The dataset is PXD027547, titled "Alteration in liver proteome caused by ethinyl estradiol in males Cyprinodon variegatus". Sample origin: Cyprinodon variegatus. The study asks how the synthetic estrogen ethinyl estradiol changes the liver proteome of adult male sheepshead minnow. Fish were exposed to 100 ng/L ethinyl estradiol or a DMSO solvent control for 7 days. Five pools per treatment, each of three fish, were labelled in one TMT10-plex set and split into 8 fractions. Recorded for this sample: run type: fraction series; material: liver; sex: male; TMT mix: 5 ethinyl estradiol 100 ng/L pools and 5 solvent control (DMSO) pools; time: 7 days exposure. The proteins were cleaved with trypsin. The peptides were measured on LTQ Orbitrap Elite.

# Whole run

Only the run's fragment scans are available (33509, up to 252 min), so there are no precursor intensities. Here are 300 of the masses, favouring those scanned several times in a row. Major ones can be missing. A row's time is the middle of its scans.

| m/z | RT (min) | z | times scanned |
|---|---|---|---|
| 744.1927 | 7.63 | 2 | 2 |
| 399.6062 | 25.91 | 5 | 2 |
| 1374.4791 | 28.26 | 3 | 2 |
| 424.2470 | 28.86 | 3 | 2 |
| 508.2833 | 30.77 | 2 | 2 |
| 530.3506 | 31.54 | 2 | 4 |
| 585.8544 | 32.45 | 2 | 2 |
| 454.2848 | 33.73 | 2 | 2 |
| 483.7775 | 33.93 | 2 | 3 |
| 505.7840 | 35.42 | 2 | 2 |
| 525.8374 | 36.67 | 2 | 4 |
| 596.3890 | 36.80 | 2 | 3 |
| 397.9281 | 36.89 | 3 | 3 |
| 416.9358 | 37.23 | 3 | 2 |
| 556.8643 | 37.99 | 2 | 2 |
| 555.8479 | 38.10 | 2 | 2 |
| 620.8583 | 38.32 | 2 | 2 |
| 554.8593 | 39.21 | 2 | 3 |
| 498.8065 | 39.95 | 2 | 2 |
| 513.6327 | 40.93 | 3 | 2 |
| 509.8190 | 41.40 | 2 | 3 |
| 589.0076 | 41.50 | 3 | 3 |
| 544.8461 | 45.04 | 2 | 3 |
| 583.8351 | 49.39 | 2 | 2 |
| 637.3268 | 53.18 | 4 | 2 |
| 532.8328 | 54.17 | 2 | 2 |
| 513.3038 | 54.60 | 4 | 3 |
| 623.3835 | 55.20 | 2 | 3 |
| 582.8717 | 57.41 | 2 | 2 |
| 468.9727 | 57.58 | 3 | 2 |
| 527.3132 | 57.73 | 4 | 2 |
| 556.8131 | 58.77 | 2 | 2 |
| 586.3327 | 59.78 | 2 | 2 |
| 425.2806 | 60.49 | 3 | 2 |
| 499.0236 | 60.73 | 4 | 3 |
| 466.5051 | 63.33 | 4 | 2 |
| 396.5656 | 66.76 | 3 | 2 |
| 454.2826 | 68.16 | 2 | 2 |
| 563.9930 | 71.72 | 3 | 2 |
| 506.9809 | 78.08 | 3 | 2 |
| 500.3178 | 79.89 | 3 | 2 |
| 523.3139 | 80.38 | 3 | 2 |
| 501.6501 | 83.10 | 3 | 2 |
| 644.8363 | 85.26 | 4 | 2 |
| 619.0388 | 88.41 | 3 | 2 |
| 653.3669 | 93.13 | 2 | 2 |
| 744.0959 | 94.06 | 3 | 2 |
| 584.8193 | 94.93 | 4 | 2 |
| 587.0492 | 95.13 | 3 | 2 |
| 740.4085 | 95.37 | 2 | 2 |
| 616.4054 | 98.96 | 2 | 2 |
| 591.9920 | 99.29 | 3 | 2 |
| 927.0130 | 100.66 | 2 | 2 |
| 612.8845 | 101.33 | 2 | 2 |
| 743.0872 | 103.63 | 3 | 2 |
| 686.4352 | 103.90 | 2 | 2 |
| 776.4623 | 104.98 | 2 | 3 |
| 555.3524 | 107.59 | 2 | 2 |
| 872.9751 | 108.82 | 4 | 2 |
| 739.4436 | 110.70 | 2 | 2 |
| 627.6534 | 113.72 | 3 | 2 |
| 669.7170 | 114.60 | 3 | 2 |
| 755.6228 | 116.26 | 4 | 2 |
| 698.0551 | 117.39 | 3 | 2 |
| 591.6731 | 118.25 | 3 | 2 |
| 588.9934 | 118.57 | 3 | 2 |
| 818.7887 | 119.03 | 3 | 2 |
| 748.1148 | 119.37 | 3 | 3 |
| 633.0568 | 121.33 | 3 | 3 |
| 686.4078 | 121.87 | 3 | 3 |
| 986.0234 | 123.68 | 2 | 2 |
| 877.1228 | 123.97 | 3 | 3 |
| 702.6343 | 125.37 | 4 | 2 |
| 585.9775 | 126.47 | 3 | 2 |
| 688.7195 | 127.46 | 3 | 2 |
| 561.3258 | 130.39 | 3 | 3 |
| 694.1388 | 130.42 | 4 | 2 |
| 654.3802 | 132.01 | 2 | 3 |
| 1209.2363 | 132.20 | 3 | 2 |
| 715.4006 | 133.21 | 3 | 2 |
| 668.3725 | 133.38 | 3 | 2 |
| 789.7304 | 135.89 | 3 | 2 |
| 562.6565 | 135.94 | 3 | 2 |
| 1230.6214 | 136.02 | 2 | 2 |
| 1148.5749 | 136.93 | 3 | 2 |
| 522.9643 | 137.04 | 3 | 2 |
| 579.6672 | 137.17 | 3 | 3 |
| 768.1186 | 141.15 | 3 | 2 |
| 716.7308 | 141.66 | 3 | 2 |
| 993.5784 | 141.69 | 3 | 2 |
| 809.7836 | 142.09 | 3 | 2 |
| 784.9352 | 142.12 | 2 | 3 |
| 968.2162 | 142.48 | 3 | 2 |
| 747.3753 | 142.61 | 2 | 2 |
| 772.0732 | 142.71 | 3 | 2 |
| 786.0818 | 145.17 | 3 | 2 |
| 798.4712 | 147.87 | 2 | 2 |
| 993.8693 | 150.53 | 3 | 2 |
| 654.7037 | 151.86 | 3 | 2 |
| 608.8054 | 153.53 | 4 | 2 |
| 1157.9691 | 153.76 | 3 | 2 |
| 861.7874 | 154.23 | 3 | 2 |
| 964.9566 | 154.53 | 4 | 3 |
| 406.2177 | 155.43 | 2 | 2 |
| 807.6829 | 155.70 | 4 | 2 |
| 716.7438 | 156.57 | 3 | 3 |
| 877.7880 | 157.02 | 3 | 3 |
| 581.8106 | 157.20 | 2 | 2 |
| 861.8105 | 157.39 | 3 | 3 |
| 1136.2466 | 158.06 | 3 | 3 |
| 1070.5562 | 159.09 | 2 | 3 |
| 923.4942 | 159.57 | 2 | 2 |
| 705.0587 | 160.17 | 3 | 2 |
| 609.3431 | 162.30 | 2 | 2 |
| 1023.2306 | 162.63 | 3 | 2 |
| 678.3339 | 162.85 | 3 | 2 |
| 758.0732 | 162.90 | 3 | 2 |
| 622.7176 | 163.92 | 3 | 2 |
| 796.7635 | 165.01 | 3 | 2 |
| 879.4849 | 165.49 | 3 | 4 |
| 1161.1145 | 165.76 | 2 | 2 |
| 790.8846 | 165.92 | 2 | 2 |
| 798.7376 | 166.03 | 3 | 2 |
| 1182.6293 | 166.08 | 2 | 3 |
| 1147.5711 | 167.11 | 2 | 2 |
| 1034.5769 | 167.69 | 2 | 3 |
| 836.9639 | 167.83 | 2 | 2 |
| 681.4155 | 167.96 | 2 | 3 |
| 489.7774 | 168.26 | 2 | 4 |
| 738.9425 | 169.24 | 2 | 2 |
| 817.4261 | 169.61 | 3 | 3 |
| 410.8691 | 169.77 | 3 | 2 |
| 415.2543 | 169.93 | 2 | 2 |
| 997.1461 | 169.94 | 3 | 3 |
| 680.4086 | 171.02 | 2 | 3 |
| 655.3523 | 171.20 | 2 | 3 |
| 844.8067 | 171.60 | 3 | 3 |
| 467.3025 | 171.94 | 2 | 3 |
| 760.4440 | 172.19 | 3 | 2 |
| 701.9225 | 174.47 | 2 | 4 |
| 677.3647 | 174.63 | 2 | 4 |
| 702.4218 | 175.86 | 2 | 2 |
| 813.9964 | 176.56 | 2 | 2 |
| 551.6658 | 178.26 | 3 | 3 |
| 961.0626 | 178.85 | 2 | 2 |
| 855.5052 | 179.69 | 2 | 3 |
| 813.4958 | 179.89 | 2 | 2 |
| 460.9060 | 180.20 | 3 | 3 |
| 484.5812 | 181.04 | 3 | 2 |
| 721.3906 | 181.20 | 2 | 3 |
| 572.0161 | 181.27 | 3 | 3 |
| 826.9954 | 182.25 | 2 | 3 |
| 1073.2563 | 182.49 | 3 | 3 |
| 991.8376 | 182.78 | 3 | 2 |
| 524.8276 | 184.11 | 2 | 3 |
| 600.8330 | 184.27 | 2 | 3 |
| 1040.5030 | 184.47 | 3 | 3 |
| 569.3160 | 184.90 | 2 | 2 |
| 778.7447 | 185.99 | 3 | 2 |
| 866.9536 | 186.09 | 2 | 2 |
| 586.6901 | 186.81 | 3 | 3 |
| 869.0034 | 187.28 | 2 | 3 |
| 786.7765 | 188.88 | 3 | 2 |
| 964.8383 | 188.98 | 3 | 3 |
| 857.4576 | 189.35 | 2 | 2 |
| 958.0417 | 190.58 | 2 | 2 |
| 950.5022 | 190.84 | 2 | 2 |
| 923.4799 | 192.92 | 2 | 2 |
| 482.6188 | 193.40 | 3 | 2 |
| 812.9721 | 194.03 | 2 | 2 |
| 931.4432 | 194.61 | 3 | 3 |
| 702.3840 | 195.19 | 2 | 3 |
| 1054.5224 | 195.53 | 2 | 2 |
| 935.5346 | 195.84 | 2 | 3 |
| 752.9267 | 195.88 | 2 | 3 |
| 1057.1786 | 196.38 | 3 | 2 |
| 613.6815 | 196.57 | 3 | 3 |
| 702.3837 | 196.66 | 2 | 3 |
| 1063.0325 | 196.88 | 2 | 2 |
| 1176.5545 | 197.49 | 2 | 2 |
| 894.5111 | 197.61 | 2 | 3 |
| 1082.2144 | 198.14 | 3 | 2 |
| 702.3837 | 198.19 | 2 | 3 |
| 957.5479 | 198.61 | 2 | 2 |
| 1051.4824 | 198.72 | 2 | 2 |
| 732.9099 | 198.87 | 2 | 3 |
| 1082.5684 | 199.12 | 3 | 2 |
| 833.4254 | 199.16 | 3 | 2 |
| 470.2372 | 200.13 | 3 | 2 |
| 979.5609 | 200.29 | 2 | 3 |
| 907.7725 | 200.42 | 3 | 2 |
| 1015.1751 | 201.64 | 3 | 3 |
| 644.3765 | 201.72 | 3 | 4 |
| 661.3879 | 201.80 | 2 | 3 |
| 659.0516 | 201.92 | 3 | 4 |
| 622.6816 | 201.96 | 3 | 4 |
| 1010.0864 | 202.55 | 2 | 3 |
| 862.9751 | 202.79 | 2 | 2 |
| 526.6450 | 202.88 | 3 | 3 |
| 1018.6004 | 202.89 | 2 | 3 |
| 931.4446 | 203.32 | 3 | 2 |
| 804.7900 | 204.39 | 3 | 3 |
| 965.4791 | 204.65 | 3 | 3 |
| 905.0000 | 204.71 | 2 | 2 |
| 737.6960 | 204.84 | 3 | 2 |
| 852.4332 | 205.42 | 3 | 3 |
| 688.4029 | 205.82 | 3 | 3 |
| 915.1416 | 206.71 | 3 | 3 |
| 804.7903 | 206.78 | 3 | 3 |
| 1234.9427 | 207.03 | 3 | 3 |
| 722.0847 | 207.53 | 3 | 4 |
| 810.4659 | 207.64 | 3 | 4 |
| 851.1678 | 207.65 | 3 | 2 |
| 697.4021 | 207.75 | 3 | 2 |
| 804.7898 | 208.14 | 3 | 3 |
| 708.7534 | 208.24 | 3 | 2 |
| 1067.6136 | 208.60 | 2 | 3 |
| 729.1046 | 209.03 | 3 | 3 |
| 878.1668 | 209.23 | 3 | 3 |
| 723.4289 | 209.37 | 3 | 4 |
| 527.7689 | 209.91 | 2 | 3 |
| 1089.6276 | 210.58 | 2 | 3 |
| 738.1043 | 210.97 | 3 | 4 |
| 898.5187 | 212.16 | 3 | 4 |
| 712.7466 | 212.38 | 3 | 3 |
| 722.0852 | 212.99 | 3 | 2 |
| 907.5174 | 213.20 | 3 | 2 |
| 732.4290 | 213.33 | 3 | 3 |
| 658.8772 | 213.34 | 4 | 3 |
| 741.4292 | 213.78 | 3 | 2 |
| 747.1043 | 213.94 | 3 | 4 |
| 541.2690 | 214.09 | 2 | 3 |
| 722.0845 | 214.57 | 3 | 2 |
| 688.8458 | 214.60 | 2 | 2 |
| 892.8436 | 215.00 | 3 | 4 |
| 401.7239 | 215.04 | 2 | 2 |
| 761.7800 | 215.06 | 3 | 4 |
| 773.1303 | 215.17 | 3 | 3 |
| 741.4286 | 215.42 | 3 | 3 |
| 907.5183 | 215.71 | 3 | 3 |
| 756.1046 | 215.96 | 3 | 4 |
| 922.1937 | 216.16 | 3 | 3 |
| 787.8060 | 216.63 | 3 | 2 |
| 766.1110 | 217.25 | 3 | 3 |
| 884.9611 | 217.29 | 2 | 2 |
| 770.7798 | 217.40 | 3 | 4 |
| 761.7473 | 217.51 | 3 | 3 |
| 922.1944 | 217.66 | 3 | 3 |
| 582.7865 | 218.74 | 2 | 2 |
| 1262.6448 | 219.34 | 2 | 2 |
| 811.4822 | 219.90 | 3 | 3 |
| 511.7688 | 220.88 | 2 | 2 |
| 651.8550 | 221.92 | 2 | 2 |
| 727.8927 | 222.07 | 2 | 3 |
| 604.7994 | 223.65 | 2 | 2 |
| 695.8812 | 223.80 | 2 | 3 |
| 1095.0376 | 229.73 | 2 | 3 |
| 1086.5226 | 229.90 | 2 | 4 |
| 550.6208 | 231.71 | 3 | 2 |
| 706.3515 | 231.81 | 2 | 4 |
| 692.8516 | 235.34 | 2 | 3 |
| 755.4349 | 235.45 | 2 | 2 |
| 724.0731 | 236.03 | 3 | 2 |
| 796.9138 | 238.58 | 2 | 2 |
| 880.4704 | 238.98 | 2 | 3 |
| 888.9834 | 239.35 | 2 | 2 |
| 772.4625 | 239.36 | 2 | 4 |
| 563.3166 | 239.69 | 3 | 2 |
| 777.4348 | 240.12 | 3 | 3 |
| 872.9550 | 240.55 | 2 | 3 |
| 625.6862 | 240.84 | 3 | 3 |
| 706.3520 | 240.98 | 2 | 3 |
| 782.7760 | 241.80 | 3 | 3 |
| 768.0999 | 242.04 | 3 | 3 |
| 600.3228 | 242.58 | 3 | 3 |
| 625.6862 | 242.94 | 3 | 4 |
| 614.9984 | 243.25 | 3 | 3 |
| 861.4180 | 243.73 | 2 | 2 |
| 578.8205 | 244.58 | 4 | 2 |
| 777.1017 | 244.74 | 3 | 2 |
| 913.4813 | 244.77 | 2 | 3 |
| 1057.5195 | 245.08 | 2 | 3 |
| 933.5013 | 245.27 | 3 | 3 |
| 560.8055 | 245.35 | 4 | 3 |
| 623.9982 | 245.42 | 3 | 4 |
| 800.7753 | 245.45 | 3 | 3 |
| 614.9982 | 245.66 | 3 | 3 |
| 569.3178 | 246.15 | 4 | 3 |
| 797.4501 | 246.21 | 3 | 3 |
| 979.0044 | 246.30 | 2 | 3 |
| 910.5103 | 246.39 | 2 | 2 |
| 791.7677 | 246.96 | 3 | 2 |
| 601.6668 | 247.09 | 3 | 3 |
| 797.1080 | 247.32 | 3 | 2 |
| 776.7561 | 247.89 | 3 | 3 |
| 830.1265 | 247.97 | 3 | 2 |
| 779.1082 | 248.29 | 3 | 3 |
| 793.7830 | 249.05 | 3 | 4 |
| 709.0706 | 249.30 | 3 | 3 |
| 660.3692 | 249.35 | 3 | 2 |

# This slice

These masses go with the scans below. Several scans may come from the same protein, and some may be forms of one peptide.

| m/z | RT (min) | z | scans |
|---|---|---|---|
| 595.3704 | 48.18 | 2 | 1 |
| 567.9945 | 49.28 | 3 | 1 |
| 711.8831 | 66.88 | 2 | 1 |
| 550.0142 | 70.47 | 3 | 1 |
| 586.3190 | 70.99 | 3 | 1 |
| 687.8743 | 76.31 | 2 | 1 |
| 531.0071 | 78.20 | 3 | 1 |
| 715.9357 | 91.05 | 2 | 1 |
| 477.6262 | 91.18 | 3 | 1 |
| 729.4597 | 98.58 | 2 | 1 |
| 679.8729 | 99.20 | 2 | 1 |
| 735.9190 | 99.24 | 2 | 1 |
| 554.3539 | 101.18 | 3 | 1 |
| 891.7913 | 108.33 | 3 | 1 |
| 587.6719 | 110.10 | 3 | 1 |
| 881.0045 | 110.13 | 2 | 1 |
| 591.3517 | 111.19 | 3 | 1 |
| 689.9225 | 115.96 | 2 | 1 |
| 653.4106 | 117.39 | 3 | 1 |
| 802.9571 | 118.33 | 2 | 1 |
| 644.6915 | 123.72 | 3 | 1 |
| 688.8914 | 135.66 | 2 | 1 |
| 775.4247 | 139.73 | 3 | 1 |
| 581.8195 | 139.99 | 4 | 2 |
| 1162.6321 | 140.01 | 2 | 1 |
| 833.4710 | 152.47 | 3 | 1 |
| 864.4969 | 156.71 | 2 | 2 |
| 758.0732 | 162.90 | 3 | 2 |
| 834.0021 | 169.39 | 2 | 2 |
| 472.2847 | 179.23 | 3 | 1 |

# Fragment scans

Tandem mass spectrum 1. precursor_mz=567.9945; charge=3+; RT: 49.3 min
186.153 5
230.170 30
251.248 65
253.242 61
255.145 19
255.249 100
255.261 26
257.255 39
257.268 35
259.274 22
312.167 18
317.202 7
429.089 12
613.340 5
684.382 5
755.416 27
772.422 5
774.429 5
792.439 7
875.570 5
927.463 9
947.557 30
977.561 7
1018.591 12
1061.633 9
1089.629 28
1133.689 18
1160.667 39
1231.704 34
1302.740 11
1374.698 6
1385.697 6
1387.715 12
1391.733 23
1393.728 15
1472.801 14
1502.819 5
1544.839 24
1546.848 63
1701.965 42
Candidate: [+229.1629]-ASTK[+229.1629]GDAAAAAGPR
Match confidence: leaning, 70%
Alternative assignments: another sequence or form [doubtful, 30%]
Protein: Microsomal triglyceride transfer protein (A0A3Q2CVG4), if the peptide is right
Annotated peaks: 1701.965 is p, 1160.667 is b8, 1231.704 is b9, 230.170 is intact tag, 1089.629 is b7, 255.145 is y2-NH3, 312.167 is y3-NH3, 1018.591 is b6, 1302.740 is b10, 1061.633 is a7, 684.382 is y8, 613.340 is y7

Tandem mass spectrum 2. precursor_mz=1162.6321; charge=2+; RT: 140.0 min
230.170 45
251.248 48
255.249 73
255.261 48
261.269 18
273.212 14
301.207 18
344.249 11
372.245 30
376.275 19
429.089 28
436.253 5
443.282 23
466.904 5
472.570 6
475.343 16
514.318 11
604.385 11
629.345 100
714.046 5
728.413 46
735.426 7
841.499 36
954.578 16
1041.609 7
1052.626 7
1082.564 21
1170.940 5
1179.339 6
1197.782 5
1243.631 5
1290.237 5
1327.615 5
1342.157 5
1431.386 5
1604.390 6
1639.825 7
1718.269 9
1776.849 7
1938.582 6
Candidate: [+229.1629]-AAAADVILSSNPSYMEVK[+229.1629]
Match confidence: confident, 99%
Protein: Microsomal triglyceride transfer protein (A0A3Q2CVG4)
Annotated peaks: 629.345 is b5, 728.413 is b6, 230.170 is intact tag, 841.499 is b7, 372.245 is b2, 443.282 is b3, 1082.564 is y7, 376.275 is y1, 301.207 is b1, 954.578 is b8, 475.343 is y2, 273.212 is a1, 514.318 is b4, 344.249 is a2, 604.385 is y3, 735.426 is y4, 1041.609 is b9

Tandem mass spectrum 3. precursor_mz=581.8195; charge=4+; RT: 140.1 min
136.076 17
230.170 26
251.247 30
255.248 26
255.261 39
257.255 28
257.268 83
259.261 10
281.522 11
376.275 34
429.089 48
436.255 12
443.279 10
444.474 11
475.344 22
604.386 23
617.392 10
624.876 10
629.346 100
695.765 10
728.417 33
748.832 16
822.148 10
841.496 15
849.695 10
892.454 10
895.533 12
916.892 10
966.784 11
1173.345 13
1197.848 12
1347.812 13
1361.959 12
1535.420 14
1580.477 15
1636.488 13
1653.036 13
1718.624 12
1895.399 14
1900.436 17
The same neutral mass as scan 2, in a different charge state and at about the same time. Recurring here: scan 2's b3, b5, b6, b7, y1, y2 and y3.
Candidate: [+229.1629]-AAAADVILSSNPSYMEVK[+229.1629]
Match confidence: fairly confident, 90%
Protein: Microsomal triglyceride transfer protein (A0A3Q2CVG4)
Annotated peaks: 629.346 is b5, 376.275 is y1, 728.417 is b6, 230.170 is intact tag, 604.386 is y3, 475.344 is y2, 136.076 is immonium Y, 841.496 is b7, 443.279 is b3

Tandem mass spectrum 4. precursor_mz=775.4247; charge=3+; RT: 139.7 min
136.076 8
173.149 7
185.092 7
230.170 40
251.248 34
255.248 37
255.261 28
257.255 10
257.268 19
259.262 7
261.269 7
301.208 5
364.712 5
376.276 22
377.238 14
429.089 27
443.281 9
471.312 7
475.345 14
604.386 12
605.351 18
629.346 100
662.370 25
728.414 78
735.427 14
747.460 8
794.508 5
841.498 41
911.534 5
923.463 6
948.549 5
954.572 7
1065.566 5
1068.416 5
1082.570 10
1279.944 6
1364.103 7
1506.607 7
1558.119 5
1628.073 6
The same neutral mass as scan 2, at another charge and at about the same time. The peaks in common include that scan's b5, b6, b7, y1, y2, y3, y4 and y7.
Candidate: [+229.1629]-AAAADVILSSNPSYMEVK[+229.1629]
Match confidence: confident, 99%
Protein: Microsomal triglyceride transfer protein (A0A3Q2CVG4)
Annotated peaks: 629.346 is b5, 728.414 is b6, 841.498 is b7, 230.170 is intact tag, 376.276 is y1, 475.345 is y2, 735.427 is y4, 604.386 is y3, 1082.570 is y7, 443.281 is b3, 136.076 is immonium Y, 185.092 is internal PS, 301.208 is b1

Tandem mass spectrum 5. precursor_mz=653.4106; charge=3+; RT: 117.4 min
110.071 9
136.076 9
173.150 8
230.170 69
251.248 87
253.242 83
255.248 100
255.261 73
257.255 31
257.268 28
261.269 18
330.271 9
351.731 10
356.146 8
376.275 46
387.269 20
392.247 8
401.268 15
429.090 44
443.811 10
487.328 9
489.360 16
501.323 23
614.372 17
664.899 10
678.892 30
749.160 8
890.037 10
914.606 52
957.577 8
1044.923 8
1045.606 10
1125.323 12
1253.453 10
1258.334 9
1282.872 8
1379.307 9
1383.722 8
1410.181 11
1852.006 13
Candidate: [+229.1629]-DK[+229.1629]VLSPEELIK[+229.1629]
Match confidence: confident, 99%
Protein: Arginine--tRNA ligase, cytoplasmic (A0A3Q2DE16)
Annotated peaks: 230.170 is intact tag, 914.606 is b4, 376.275 is y1, 678.892 is b8^2, 501.323 is b5^2, 614.372 is b7^2, 489.360 is y2, 401.268 is b3^2, 351.731 is b2^2, 356.146 is internal PEE, 957.577 is y6

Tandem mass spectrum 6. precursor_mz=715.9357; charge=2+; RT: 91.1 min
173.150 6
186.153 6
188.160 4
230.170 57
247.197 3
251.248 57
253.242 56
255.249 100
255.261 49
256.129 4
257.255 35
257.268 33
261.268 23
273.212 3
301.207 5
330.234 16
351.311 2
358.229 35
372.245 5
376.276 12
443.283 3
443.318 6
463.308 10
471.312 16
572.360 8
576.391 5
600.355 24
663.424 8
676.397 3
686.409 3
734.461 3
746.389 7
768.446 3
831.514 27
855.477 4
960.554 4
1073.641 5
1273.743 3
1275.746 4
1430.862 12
Candidate: [+229.1629]-QLEPASLSK[+229.1629]
Match confidence: confident, 99%
Protein: Microsomal triglyceride transfer protein (A0A3Q2CVG4)
Annotated peaks: 230.170 is intact tag, 358.229 is b1, 831.514 is y6, 600.355 is b3, 471.312 is b2, 330.234 is a1, 1430.862 is p, 376.276 is y1, 463.308 is y2, 663.424 is y4, 572.360 is a3, 443.318 is a2, 1073.641 is y8, 576.391 is y3, 960.554 is y7, 256.129 is internal PAS, 855.477 is b6, 768.446 is b5, 734.461 is y5

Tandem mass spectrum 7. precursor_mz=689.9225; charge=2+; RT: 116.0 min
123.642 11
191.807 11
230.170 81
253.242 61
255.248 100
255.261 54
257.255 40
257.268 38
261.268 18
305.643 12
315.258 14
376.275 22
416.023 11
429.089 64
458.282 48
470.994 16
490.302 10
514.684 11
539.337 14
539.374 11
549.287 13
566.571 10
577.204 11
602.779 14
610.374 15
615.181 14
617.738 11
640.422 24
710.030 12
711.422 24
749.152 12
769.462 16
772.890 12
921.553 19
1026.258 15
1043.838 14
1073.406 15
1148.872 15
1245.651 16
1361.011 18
Candidate: [+229.1629]-LDPITAYK[+229.1629]
Match confidence: confident, 99%
Protein: FinTRIM family, member 82 (A0A3Q2D7F3)
Annotated peaks: 230.170 is intact tag, 458.282 is b2, 711.422 is y4, 376.275 is y1, 921.553 is y6, 769.462 is b5, 610.374 is y3, 315.258 is a1, 539.337 is y2

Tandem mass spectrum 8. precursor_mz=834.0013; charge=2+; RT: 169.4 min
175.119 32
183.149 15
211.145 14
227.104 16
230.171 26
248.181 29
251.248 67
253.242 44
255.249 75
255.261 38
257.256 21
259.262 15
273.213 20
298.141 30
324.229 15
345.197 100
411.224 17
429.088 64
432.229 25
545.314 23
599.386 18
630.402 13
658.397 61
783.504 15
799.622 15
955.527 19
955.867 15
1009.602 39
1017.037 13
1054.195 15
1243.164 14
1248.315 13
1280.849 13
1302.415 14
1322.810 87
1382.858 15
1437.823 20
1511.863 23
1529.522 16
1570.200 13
Candidate: [+229.1629]-N[+0.9840]SLLPEAIPILTR
Match confidence: confident, 99%
Protein: Microsomal triglyceride transfer protein (A0A3Q2CVG4)
Annotated peaks: 345.197 is b1, 1322.810 is y12, 658.397 is b4, 1009.602 is y9, 175.119 is y1, 298.141 is internal PEA, 230.171 is intact tag, 432.229 is b2, 545.314 is b3, 955.527 is b7, 599.386 is y5, 411.224 is internal LPEA, 324.229 is internal LLP, 783.504 is y7, 630.402 is a4

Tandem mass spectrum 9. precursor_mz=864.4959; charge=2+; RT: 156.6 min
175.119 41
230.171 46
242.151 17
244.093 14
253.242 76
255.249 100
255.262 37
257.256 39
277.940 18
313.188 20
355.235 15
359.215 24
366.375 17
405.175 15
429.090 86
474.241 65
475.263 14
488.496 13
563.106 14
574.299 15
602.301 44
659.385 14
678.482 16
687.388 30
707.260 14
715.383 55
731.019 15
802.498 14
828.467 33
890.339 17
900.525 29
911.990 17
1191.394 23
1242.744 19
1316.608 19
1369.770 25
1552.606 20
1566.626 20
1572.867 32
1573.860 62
Candidate: [+229.1629]-EDQLIQLAISNVR
Match confidence: confident, 99%
Protein: Microsomal triglyceride transfer protein (A0A3Q2CVG4)
Annotated peaks: 474.241 is b2, 715.383 is b4, 230.171 is intact tag, 602.301 is b3, 175.119 is y1, 828.467 is b5, 687.388 is a4, 900.525 is y8, 1369.770 is y12, 359.215 is b1, 313.188 is internal QLA, 574.299 is a3, 355.235 is internal QLI, 475.263 is y4, 659.385 is y6

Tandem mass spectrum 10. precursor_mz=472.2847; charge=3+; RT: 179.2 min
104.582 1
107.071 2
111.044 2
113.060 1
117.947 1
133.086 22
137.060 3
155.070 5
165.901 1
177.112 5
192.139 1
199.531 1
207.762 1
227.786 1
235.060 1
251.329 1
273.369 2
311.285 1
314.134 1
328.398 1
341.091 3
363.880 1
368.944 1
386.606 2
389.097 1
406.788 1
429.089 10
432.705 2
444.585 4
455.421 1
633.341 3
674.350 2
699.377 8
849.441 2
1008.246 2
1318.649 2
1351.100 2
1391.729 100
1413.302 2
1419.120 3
Candidate: no reliable match

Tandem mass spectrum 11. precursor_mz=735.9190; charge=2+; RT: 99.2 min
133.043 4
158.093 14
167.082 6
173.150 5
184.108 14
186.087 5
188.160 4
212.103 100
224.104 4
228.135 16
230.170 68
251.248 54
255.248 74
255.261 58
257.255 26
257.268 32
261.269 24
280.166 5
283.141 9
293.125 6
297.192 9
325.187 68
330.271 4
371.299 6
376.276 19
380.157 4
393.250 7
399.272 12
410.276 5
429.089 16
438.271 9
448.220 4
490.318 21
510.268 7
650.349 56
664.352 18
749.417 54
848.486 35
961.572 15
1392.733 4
Candidate: NAPNLLVVC[+57.0215]NK[+229.1629]
Match confidence: confident, 99%
Protein: Signal recognition particle receptor subunit beta (A0A3Q2CDM0)
Annotated peaks: 230.170 is intact tag, 325.187 is internal PNL, 650.349 is y3, 749.417 is y4, 848.486 is y5, 490.318 is y2, 376.276 is y1, 961.572 is y6, 158.093 is a2, 438.271 is internal PNLL, 283.141 is b3, 510.268 is b5, 186.087 is b2, 133.043 is immonium C(cam), 380.157 is b4-NH3

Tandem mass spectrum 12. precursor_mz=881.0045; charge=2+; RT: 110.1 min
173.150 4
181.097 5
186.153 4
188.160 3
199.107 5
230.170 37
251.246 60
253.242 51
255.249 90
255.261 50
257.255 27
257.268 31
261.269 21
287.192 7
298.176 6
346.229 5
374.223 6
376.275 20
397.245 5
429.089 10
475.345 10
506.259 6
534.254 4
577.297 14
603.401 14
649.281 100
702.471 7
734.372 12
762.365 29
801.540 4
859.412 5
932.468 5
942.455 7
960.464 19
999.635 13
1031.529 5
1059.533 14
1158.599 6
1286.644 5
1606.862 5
Candidate: [+229.1629]-GSC[+57.0215]DLPTVVQVK[+229.1629]
Match confidence: confident, 99%
Protein: Microsomal triglyceride transfer protein (A0A3Q2CVG4)
Annotated peaks: 649.281 is b4, 230.170 is intact tag, 762.365 is b5, 376.275 is y1, 960.464 is b7, 1059.533 is b8, 603.401 is y3, 999.635 is y7, 734.372 is a5, 475.345 is y2, 702.471 is y4, 942.455 is b7-H2O, 287.192 is b1, 374.223 is b2, 1158.599 is b9, 298.176 is internal PTV, 506.259 is a3, 932.468 is a7, 859.412 is b6, 346.229 is a2, 397.245 is internal PTVV, 534.254 is b3, 801.540 is y5

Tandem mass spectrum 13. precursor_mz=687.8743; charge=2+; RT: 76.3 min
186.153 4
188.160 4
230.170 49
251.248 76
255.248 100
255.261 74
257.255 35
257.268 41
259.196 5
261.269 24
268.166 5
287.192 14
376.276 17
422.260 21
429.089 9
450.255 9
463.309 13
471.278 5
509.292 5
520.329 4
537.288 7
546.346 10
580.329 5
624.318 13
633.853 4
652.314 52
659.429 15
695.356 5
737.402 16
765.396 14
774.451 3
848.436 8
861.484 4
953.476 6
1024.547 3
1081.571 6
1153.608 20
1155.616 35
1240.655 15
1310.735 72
Candidate: [+229.1629]-GYSDLM[+15.9949]SK[+229.1629]
Match confidence: confident, 99%
Protein: Microsomal triglyceride transfer protein (A0A3Q2CVG4)
Annotated peaks: 652.314 is b4, 230.170 is intact tag, 422.260 is a2, 376.276 is y1, 737.402 is a5, 659.429 is y4-CH4SO, 287.192 is b1, 765.396 is b5, 463.309 is y2, 624.318 is a4, 546.346 is y3-CH4SO, 450.255 is b2, 848.436 is b6-CH4SO, 537.288 is b3, 259.196 is a1, 509.292 is a3, 861.484 is y6-CH4SO, 1024.547 is y7-CH4SO, 774.451 is y5-CH4SO

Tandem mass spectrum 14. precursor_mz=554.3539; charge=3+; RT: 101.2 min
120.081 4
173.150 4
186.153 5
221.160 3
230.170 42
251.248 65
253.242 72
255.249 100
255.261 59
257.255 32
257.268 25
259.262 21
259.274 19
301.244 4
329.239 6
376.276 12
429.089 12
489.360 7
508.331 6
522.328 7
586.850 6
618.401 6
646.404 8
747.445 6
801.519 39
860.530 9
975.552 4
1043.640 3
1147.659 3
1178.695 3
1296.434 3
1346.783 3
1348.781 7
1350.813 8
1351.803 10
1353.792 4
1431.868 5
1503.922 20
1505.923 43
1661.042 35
Candidate: [+229.1629]-VK[+229.1629]DLEELK[+229.1629]
Match confidence: fairly confident, 90%
Protein: FinTRIM family, member 82 (A0A3Q2D7F3)
Annotated peaks: 230.170 is intact tag, 801.519 is b3, 1661.042 is p, 376.276 is y1, 860.530 is y5, 489.360 is y2, 522.328 is b5^2, 586.850 is b6^2, 329.239 is b1, 618.401 is y3, 747.445 is y4, 301.244 is a1, 975.552 is y6, 1043.640 is b5

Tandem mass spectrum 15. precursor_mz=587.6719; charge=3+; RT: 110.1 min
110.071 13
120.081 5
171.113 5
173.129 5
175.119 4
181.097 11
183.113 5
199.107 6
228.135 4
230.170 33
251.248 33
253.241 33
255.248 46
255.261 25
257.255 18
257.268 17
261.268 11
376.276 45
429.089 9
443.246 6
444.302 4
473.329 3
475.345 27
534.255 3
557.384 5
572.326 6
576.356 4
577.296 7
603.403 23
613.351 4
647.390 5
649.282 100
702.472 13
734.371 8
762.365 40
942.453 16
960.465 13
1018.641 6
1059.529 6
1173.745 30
Same neutral mass as scan 12, in a different charge state and at about the same time. Recurring here: scan 12's b4, b5, b7, b8, y1, y2, y3 and y4.
Candidate: [+229.1629]-GSC[+57.0215]DLPTVVQVK[+229.1629]
Match confidence: confident, 99%
Protein: Microsomal triglyceride transfer protein (A0A3Q2CVG4)
Annotated peaks: 649.282 is b4, 376.276 is y1, 762.365 is b5, 230.170 is intact tag, 475.345 is y2, 603.403 is y3, 942.453 is b7-H2O, 960.465 is b7, 702.472 is y4, 181.097 is internal PT-H2O, 734.371 is a5, 1059.529 is b8, 199.107 is internal PT, 171.113 is internal PT-CO, 228.135 is internal VQ, 534.255 is b3

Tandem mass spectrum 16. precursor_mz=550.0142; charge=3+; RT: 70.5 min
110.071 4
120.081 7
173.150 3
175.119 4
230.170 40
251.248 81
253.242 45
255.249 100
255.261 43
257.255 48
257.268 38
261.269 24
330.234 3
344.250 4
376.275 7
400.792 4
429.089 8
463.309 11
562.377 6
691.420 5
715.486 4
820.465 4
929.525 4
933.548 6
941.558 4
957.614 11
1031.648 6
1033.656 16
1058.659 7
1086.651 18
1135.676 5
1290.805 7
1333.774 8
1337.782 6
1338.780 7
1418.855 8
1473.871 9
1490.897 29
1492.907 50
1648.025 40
Candidate: [+229.1629]-QK[+229.1629]LEEVSK[+229.1629]
Match confidence: fairly confident, 90%
Protein: Transmembrane protein 120Aa (A0A3Q2E8H3)
Annotated peaks: 230.170 is intact tag, 1648.025 is p, 1086.651 is b5, 957.614 is b4, 463.309 is y2, 376.275 is y1, 1058.659 is a5, 1290.805 is y7, 933.548 is y6, 562.377 is y3, 691.420 is y4, 820.465 is y5, 715.486 is b2, 330.234 is a1

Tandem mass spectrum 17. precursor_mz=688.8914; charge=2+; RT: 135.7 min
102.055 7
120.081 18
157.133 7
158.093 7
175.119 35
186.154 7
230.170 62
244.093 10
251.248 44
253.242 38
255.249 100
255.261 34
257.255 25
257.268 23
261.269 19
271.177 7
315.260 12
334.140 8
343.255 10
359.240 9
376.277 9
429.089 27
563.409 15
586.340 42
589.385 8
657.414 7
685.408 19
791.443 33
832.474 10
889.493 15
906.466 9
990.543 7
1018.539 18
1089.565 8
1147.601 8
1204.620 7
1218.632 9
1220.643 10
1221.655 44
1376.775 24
Candidate: [+229.1629]-LQDVFGEAIR
Match confidence: confident, 99%
Protein: Arginine--tRNA ligase, cytoplasmic (A0A3Q2DE16)
Annotated peaks: 230.170 is intact tag, 586.340 is b3, 175.119 is y1, 791.443 is y7, 1376.775 is p, 685.408 is b4, 1018.539 is b7, 120.081 is immonium F, 889.493 is b6, 315.260 is a1, 343.255 is b1, 832.474 is b5, 906.466 is y8, 359.240 is y3, 334.140 is internal FGE, 271.177 is y2-NH3, 657.414 is a4, 158.093 is y1-NH3, 990.543 is a7, 102.055 is immonium E

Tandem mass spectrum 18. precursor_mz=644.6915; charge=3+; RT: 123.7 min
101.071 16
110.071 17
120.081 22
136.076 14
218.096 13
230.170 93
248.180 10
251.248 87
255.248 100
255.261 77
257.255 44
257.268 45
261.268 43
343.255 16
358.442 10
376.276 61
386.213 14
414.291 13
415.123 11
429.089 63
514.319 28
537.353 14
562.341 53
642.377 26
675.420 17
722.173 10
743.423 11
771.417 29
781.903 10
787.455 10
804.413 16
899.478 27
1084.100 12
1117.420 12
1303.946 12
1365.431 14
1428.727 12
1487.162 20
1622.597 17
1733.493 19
Candidate: [+229.1629]-GLNQEQLNMLADK[+229.1629]
Match confidence: confident, 98%
Protein: Signal transducer and activator of transcription (A0A3Q2CIG6)
Annotated peaks: 230.170 is intact tag, 376.276 is y1, 562.341 is y3, 771.417 is b5, 514.319 is b3, 899.478 is b6, 642.377 is b4, 675.420 is y4, 101.071 is immonium Q, 743.423 is a5

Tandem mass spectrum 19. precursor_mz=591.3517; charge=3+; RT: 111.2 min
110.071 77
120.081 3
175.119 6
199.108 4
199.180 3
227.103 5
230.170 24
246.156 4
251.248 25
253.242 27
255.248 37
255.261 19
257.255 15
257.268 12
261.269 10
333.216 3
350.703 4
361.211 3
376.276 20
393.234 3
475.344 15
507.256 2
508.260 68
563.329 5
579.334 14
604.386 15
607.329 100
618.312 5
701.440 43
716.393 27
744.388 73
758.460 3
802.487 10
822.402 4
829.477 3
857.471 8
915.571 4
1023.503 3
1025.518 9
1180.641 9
Candidate: [+229.1629]-YDVHLITPEVK[+229.1629]
Match confidence: confident, 99%
Protein: Microsomal triglyceride transfer protein (A0A3Q2CVG4)
Annotated peaks: 607.329 is b3, 110.071 is immonium H, 744.388 is b4, 508.260 is b2, 701.440 is y4, 716.393 is a4, 230.170 is intact tag, 376.276 is y1, 475.344 is y2, 604.386 is y3, 579.334 is a3, 802.487 is y5, 857.471 is b5, 227.103 is internal PE, 199.108 is internal TP, 915.571 is y6, 829.477 is a5, 393.234 is b1

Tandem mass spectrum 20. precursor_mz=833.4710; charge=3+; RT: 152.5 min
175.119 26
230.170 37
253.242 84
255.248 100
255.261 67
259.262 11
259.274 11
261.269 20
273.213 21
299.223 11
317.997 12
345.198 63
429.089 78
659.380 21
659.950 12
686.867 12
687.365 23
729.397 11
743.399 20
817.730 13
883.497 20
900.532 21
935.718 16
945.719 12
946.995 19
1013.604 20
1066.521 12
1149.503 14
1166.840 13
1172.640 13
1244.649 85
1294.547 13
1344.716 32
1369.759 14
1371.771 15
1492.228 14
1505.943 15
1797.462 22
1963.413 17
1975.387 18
Against scan 9, the neutral mass is about 770.41 Da heavier. Recurring here: scan 9's y1, y6, y8 and y12. Shifted by that mass: scan 9's b2 to 1244.649 (b7 here).
Candidate: [+229.1629]-DPSNK[+229.1629]EDQLIQLAISNVR
Match confidence: fairly confident, 90%
Protein: Microsomal triglyceride transfer protein (A0A3Q2CVG4)
Annotated peaks: 1244.649 is b7, 345.198 is b1, 230.170 is intact tag, 175.119 is y1, 659.380 is y6, 900.532 is y8, 1013.604 is y9, 743.399 is b9^2, 883.497 is y8-NH3, 1369.759 is y12, 686.867 is b8^2

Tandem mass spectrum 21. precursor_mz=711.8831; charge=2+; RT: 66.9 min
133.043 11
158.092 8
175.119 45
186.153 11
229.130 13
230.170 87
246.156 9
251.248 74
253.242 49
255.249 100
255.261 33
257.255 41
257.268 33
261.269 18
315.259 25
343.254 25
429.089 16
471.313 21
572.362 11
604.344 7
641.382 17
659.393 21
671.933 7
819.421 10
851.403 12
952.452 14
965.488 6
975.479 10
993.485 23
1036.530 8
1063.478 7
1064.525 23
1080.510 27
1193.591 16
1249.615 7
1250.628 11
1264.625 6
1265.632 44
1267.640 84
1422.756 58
Candidate: [+229.1629]-LQTSC[+57.0215]SSAIAR
Match confidence: confident, 99%
Protein: Transmembrane protein 120Aa (A0A3Q2E8H3)
Annotated peaks: 230.170 is intact tag, 1422.756 is p, 175.119 is y1, 1080.510 is y10, 315.259 is a1, 343.254 is b1, 1064.525 is b8, 993.485 is b7, 659.393 is b4, 471.313 is b2, 641.382 is b4-H2O, 952.452 is y9, 229.130 is y2-NH3, 851.403 is y8, 133.043 is immonium C(cam), 572.362 is b3, 819.421 is b5, 975.479 is b7-H2O, 246.156 is y2, 1036.530 is a8, 158.092 is y1-NH3, 604.344 is y6, 1063.478 is y10-NH3, 965.488 is a7

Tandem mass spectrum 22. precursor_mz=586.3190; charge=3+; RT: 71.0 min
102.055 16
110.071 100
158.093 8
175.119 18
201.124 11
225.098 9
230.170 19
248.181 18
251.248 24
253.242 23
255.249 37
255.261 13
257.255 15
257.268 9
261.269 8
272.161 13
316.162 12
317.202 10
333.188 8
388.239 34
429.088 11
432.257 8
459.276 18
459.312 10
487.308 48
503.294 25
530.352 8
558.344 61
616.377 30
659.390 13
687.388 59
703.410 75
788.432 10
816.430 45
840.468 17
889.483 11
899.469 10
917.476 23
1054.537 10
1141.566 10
Candidate: [+229.1629]-SAVAEETHSLAVSAR
Match confidence: confident, 99%
Protein: Microsomal triglyceride transfer protein (A0A3Q2CVG4)
Annotated peaks: 110.071 is immonium H, 703.410 is y7, 558.344 is b4, 687.388 is b5, 487.308 is b3, 816.430 is b6, 388.239 is b2, 616.377 is y6, 503.294 is y5, 917.476 is b7, 230.170 is intact tag, 175.119 is y1, 840.468 is y8, 102.055 is immonium E, 659.390 is a5, 272.161 is internal SLA, 316.162 is y3-NH3, 889.483 is a7, 201.124 is internal SL, 788.432 is a6, 459.312 is a3, 1141.566 is b9, 899.469 is b7-H2O, 1054.537 is b8, 317.202 is b1, 225.098 is internal HS, 333.188 is y3, 158.093 is y1-NH3, 530.352 is a4, 432.257 is y4

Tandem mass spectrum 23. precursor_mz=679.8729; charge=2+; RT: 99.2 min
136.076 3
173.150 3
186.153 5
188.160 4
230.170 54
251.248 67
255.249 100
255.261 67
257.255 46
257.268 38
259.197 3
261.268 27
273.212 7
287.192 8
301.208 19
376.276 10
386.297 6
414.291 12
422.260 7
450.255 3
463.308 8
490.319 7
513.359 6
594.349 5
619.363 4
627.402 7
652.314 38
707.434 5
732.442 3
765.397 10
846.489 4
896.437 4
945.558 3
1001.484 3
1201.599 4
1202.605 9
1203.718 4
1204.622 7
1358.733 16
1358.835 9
Compared with scan 13, this peptide measures about 16.00 Da lighter. The peaks in common include that scan's b1, b2, b4, b5, y1 and y2.
Candidate: [+229.1629]-GYSDLMSK[+229.1629]
Match confidence: confident, 99%
Protein: Microsomal triglyceride transfer protein (A0A3Q2CVG4)
Annotated peaks: 230.170 is intact tag, 652.314 is b4, 1358.733 is p, 765.397 is b5, 376.276 is y1, 463.308 is y2, 287.192 is b1, 422.260 is a2, 594.349 is y3, 707.434 is y4, 896.437 is b6, 136.076 is immonium Y, 259.197 is a1, 450.255 is b2

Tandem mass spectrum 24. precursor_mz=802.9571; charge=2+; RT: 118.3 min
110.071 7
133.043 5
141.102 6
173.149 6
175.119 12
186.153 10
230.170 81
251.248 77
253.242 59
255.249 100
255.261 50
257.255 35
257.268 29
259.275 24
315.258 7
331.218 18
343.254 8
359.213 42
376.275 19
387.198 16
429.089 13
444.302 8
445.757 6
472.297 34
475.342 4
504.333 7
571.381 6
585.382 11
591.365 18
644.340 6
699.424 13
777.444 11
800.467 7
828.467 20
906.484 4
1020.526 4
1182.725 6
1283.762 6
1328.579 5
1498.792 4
Candidate: [+229.1629]-ELINEWSQK[+229.1629]
Match confidence: confident, 99%
Protein: Charged multivesicular body protein 3 (A0A3Q2CGM4)
Annotated peaks: 230.170 is intact tag, 359.213 is b1, 472.297 is b2, 828.467 is b5, 376.275 is y1, 331.218 is a1, 591.365 is y3, 699.424 is b4, 777.444 is y4, 585.382 is b3, 444.302 is a2, 800.467 is a5, 504.333 is y2, 1020.526 is y6, 906.484 is y5

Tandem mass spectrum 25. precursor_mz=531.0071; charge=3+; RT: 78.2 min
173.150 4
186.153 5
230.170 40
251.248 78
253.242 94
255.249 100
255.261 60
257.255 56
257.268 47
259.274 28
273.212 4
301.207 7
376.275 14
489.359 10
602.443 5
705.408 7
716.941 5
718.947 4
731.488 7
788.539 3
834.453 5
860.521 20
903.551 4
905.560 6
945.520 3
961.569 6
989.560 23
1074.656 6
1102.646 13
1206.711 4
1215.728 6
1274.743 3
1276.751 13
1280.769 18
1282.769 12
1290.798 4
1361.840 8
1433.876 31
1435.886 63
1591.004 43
Candidate: [+229.1629]-ASK[+229.1629]DEILK[+229.1629]
Match confidence: fairly confident, 90%
Protein: Microsomal triglyceride transfer protein (A0A3Q2CVG4)
Annotated peaks: 1591.004 is p, 230.170 is intact tag, 989.560 is b5, 860.521 is b4, 376.275 is y1, 1102.646 is b6, 489.359 is y2, 731.488 is y4, 301.207 is b1, 961.569 is a5, 1074.656 is a6, 1215.728 is b7, 602.443 is y3, 1290.798 is y7, 273.212 is a1

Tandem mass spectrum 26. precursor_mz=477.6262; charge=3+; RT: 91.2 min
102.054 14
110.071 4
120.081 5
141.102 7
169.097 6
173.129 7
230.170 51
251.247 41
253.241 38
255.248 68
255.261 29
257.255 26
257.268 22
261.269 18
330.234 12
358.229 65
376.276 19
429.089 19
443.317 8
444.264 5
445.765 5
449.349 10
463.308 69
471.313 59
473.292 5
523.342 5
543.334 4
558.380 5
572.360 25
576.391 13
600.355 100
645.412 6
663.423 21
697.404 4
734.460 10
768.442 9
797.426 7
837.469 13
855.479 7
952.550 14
Same neutral mass as scan 6, at another charge and at about the same time. Shared peaks include that scan's b3, b5, b6, y1, y2, y3, y4 and y5.
Candidate: [+229.1629]-QLEPASLSK[+229.1629]
Match confidence: confident, 99%
Protein: Microsomal triglyceride transfer protein (A0A3Q2CVG4)
Annotated peaks: 600.355 is b3, 463.308 is y2, 358.229 is b1, 471.313 is b2, 230.170 is intact tag, 572.360 is a3, 663.423 is y4, 376.276 is y1, 102.054 is immonium E, 837.469 is b6-H2O, 576.391 is y3, 330.234 is a1, 734.460 is y5, 768.442 is b5, 443.317 is a2, 141.102 is internal PA-CO, 855.479 is b6, 169.097 is internal PA, 645.412 is y4-H2O, 558.380 is y3-H2O, 697.404 is b4

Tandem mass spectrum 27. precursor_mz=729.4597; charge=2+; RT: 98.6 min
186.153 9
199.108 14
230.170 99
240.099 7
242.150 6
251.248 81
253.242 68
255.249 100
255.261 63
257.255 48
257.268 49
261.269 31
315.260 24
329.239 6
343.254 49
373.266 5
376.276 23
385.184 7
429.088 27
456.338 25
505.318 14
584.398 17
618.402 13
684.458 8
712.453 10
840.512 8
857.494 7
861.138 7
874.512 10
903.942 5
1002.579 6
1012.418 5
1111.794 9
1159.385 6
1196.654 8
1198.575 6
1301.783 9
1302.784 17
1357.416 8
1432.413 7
Candidate: [+229.1629]-LIQQQLEK[+229.1629]
Match confidence: confident, 99%
Protein: Signal recognition particle receptor subunit beta (A0A3Q2CDM0)
Annotated peaks: 230.170 is intact tag, 343.254 is b1, 456.338 is b2, 315.260 is a1, 376.276 is y1, 584.398 is b3, 505.318 is y2, 618.402 is y3, 874.512 is y5, 712.453 is b4, 840.512 is b5, 684.458 is a4, 385.184 is internal QQQ, 857.494 is y5-NH3, 1002.579 is y6

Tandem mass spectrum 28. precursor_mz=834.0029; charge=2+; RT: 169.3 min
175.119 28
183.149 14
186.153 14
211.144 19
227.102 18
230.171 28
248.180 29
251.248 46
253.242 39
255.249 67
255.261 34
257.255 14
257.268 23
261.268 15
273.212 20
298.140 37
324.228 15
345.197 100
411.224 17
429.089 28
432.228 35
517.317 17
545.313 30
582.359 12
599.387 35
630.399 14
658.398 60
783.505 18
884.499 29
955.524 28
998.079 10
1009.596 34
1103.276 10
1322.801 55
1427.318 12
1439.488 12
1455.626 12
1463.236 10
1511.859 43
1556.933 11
The same precursor as scan 8 and at about the same time. Shared peaks include that scan's b3, b4, b7, y1, y5, y7, y9 and y12.
Candidate: [+229.1629]-N[+0.9840]SLLPEAIPILTR
Match confidence: confident, 99%
Protein: Microsomal triglyceride transfer protein (A0A3Q2CVG4)
Annotated peaks: 345.197 is b1, 658.398 is b4, 1322.801 is y12, 298.140 is internal PEA, 599.387 is y5, 432.228 is b2, 1009.596 is y9, 545.313 is b3, 884.499 is b6, 230.171 is intact tag, 175.119 is y1, 955.524 is b7, 211.144 is internal LP, 227.102 is internal PE, 783.505 is y7, 517.317 is a3, 411.224 is internal LPEA, 324.228 is internal LLP, 630.399 is a4, 183.149 is internal LP-CO, 582.359 is y5-NH3

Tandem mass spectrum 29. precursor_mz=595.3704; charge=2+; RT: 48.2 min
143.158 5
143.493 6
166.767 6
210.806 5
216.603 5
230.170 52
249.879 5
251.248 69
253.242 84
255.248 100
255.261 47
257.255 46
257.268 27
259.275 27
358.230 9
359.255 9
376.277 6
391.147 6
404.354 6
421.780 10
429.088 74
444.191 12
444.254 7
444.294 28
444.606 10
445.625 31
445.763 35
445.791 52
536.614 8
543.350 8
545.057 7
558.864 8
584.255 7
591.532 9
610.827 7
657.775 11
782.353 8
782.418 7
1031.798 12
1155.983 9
Candidate: no confident match

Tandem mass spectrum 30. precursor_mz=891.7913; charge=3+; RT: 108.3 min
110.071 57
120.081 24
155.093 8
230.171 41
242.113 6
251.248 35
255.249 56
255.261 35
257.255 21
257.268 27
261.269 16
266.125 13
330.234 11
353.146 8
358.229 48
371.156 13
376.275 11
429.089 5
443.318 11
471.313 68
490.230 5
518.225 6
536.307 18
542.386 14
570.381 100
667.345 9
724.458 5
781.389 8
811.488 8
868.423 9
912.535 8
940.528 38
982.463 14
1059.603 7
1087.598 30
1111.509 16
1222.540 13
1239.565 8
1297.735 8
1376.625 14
Candidate: [+229.1629]-QLVPGSEFPLHQENSNMC[+57.0215]K[+229.1629]
Match confidence: confident, 99%
Protein: Microsomal triglyceride transfer protein (A0A3Q2CVG4)
Annotated peaks: 570.381 is b3, 471.313 is b2, 110.071 is immonium H, 358.229 is b1, 230.171 is intact tag, 940.528 is b7, 1087.598 is b8, 120.081 is immonium F, 536.307 is y2, 1111.509 is y7, 542.386 is a3, 982.463 is y6, 1376.625 is y9, 1222.540 is y8-NH3, 371.156 is internal PGSE, 266.125 is internal HQ, 330.234 is a1, 443.318 is a2, 376.275 is y1, 667.345 is y3, 868.423 is y5, 912.535 is a7, 1297.735 is b10, 781.389 is y4, 811.488 is b6, 1239.565 is y8, 1059.603 is a8, 242.113 is internal PGS, 518.225 is internal PGSEF, 724.458 is b5

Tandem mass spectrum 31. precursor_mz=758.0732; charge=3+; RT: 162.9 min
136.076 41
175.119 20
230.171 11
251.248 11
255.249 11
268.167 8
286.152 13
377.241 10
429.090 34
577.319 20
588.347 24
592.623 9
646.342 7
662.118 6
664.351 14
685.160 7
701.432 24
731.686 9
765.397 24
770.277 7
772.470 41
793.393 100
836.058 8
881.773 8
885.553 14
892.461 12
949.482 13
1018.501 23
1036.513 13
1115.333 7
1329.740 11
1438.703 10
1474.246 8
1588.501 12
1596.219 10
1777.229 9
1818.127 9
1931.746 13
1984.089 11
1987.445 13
Candidate: [+229.1629]-FAESEVGSYSTIALTALQR
Match confidence: confident, 99%
Protein: Microsomal triglyceride transfer protein (A0A3Q2CVG4)
Annotated peaks: 793.393 is b5, 136.076 is immonium Y, 772.470 is y7, 765.397 is a5, 701.432 is y6, 588.347 is y5, 1018.501 is b8-H2O, 577.319 is b3, 175.119 is y1, 664.351 is b4, 885.553 is y8, 1036.513 is b8, 949.482 is b7, 286.152 is y2-NH3, 892.461 is b6, 230.171 is intact tag, 377.241 is b1, 646.342 is b4-H2O

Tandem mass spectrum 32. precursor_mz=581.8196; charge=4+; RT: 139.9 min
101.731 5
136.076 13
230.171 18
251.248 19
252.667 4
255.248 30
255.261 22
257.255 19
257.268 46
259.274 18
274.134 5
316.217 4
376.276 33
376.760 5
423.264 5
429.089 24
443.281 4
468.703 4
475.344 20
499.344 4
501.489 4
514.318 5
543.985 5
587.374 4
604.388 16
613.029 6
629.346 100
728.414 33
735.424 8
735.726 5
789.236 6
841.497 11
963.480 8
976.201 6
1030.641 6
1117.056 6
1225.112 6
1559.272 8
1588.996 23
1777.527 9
The same neutral mass as scan 2, in a different charge state and at about the same time. Shared peaks include that scan's b4, b5, b6, b7, y1, y2, y3 and y4.
Candidate: [+229.1629]-AAAADVILSSNPSYMEVK[+229.1629]
Match confidence: confident, 99%
Protein: Microsomal triglyceride transfer protein (A0A3Q2CVG4)
Annotated peaks: 629.346 is b5, 376.276 is y1, 728.414 is b6, 475.344 is y2, 230.171 is intact tag, 604.388 is y3, 136.076 is immonium Y, 841.497 is b7, 735.424 is y4, 514.318 is b4, 443.281 is b3

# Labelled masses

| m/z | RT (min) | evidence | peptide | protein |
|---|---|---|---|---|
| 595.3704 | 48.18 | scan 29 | unknown | - |
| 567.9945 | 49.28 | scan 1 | [+229.1629]-ASTK[+229.1629]GDAAAAAGPR (uncertain) | Microsomal triglyceride transfer protein (A0A3Q2CVG4), if the peptide is right |
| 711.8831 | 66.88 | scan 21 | [+229.1629]-LQTSC[+57.0215]SSAIAR | Transmembrane protein 120Aa (A0A3Q2E8H3) |
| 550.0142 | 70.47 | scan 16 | [+229.1629]-QK[+229.1629]LEEVSK[+229.1629] | Transmembrane protein 120Aa (A0A3Q2E8H3) |
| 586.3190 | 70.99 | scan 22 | [+229.1629]-SAVAEETHSLAVSAR | Microsomal triglyceride transfer protein (A0A3Q2CVG4) |
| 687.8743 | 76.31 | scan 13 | [+229.1629]-GYSDLM[+15.9949]SK[+229.1629] | Microsomal triglyceride transfer protein (A0A3Q2CVG4) |
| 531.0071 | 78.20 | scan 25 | [+229.1629]-ASK[+229.1629]DEILK[+229.1629] | Microsomal triglyceride transfer protein (A0A3Q2CVG4) |
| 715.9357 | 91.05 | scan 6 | [+229.1629]-QLEPASLSK[+229.1629] | Microsomal triglyceride transfer protein (A0A3Q2CVG4) |
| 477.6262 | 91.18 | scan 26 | [+229.1629]-QLEPASLSK[+229.1629] | Microsomal triglyceride transfer protein (A0A3Q2CVG4) |
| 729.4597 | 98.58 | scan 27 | [+229.1629]-LIQQQLEK[+229.1629] | Signal recognition particle receptor subunit beta (A0A3Q2CDM0) |
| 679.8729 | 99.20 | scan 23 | [+229.1629]-GYSDLMSK[+229.1629] | Microsomal triglyceride transfer protein (A0A3Q2CVG4) |
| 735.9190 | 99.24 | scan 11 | NAPNLLVVC[+57.0215]NK[+229.1629] | Signal recognition particle receptor subunit beta (A0A3Q2CDM0) |
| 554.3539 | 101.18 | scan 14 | [+229.1629]-VK[+229.1629]DLEELK[+229.1629] | FinTRIM family, member 82 (A0A3Q2D7F3) |
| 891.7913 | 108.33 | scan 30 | [+229.1629]-QLVPGSEFPLHQENSNMC[+57.0215]K[+229.1629] | Microsomal triglyceride transfer protein (A0A3Q2CVG4) |
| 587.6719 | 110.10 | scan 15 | [+229.1629]-GSC[+57.0215]DLPTVVQVK[+229.1629] | Microsomal triglyceride transfer protein (A0A3Q2CVG4) |
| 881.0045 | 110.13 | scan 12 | [+229.1629]-GSC[+57.0215]DLPTVVQVK[+229.1629] | Microsomal triglyceride transfer protein (A0A3Q2CVG4) |
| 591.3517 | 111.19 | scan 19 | [+229.1629]-YDVHLITPEVK[+229.1629] | Microsomal triglyceride transfer protein (A0A3Q2CVG4) |
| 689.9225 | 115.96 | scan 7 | [+229.1629]-LDPITAYK[+229.1629] | FinTRIM family, member 82 (A0A3Q2D7F3) |
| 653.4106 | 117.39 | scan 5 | [+229.1629]-DK[+229.1629]VLSPEELIK[+229.1629] | Arginine--tRNA ligase, cytoplasmic (A0A3Q2DE16) |
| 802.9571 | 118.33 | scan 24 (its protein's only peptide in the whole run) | [+229.1629]-ELINEWSQK[+229.1629] | Charged multivesicular body protein 3 (A0A3Q2CGM4) (rests on one peptide) |
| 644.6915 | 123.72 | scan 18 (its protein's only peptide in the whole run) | [+229.1629]-GLNQEQLNMLADK[+229.1629] | Signal transducer and activator of transcription (A0A3Q2CIG6) (rests on one peptide) |
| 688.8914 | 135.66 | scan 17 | [+229.1629]-LQDVFGEAIR | Arginine--tRNA ligase, cytoplasmic (A0A3Q2DE16) |
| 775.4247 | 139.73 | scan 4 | [+229.1629]-AAAADVILSSNPSYMEVK[+229.1629] | Microsomal triglyceride transfer protein (A0A3Q2CVG4) |
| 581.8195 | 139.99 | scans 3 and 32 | [+229.1629]-AAAADVILSSNPSYMEVK[+229.1629] | Microsomal triglyceride transfer protein (A0A3Q2CVG4) |
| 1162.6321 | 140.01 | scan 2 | [+229.1629]-AAAADVILSSNPSYMEVK[+229.1629] | Microsomal triglyceride transfer protein (A0A3Q2CVG4) |
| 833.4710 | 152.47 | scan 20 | [+229.1629]-DPSNK[+229.1629]EDQLIQLAISNVR | Microsomal triglyceride transfer protein (A0A3Q2CVG4) |
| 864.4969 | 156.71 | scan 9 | [+229.1629]-EDQLIQLAISNVR | Microsomal triglyceride transfer protein (A0A3Q2CVG4) |
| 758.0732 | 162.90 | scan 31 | [+229.1629]-FAESEVGSYSTIALTALQR | Microsomal triglyceride transfer protein (A0A3Q2CVG4) |
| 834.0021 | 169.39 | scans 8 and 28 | [+229.1629]-N[+0.9840]SLLPEAIPILTR | Microsomal triglyceride transfer protein (A0A3Q2CVG4) |
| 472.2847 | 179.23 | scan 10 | unknown | - |

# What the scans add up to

- Scans 2, 3, 4, 6, 8, 9, 12, 13, 15, 19, 20, 22, 23, 25, 26, 28, 30, 31 and 32: 12 peptides of Microsomal triglyceride transfer protein (A0A3Q2CVG4). These scans cover residues 74-91, 232-246, 317-325, 342-349, 446-457, 482-524, 544-561, 712-719 and 864-882 of its 889 residues. Scan 1 may belong here too.
- Scans 5 and 17: 2 peptides of Arginine--tRNA ligase, cytoplasmic (A0A3Q2DE16). These scans cover residues 80-89 and 483-493 of its 660 residues.
- Scans 7 and 14: 2 peptides of FinTRIM family, member 82 (A0A3Q2D7F3). These scans cover residues 214-221 and 407-414 of its 573 residues.
- Scans 11 and 27: 2 peptides of Signal recognition particle receptor subunit beta (A0A3Q2CDM0). These scans cover residues 167-177 and 188-195 of its 266 residues.
- Scans 16 and 21: 2 peptides of Transmembrane protein 120Aa (A0A3Q2E8H3). These scans cover residues 34-52 of its 329 residues.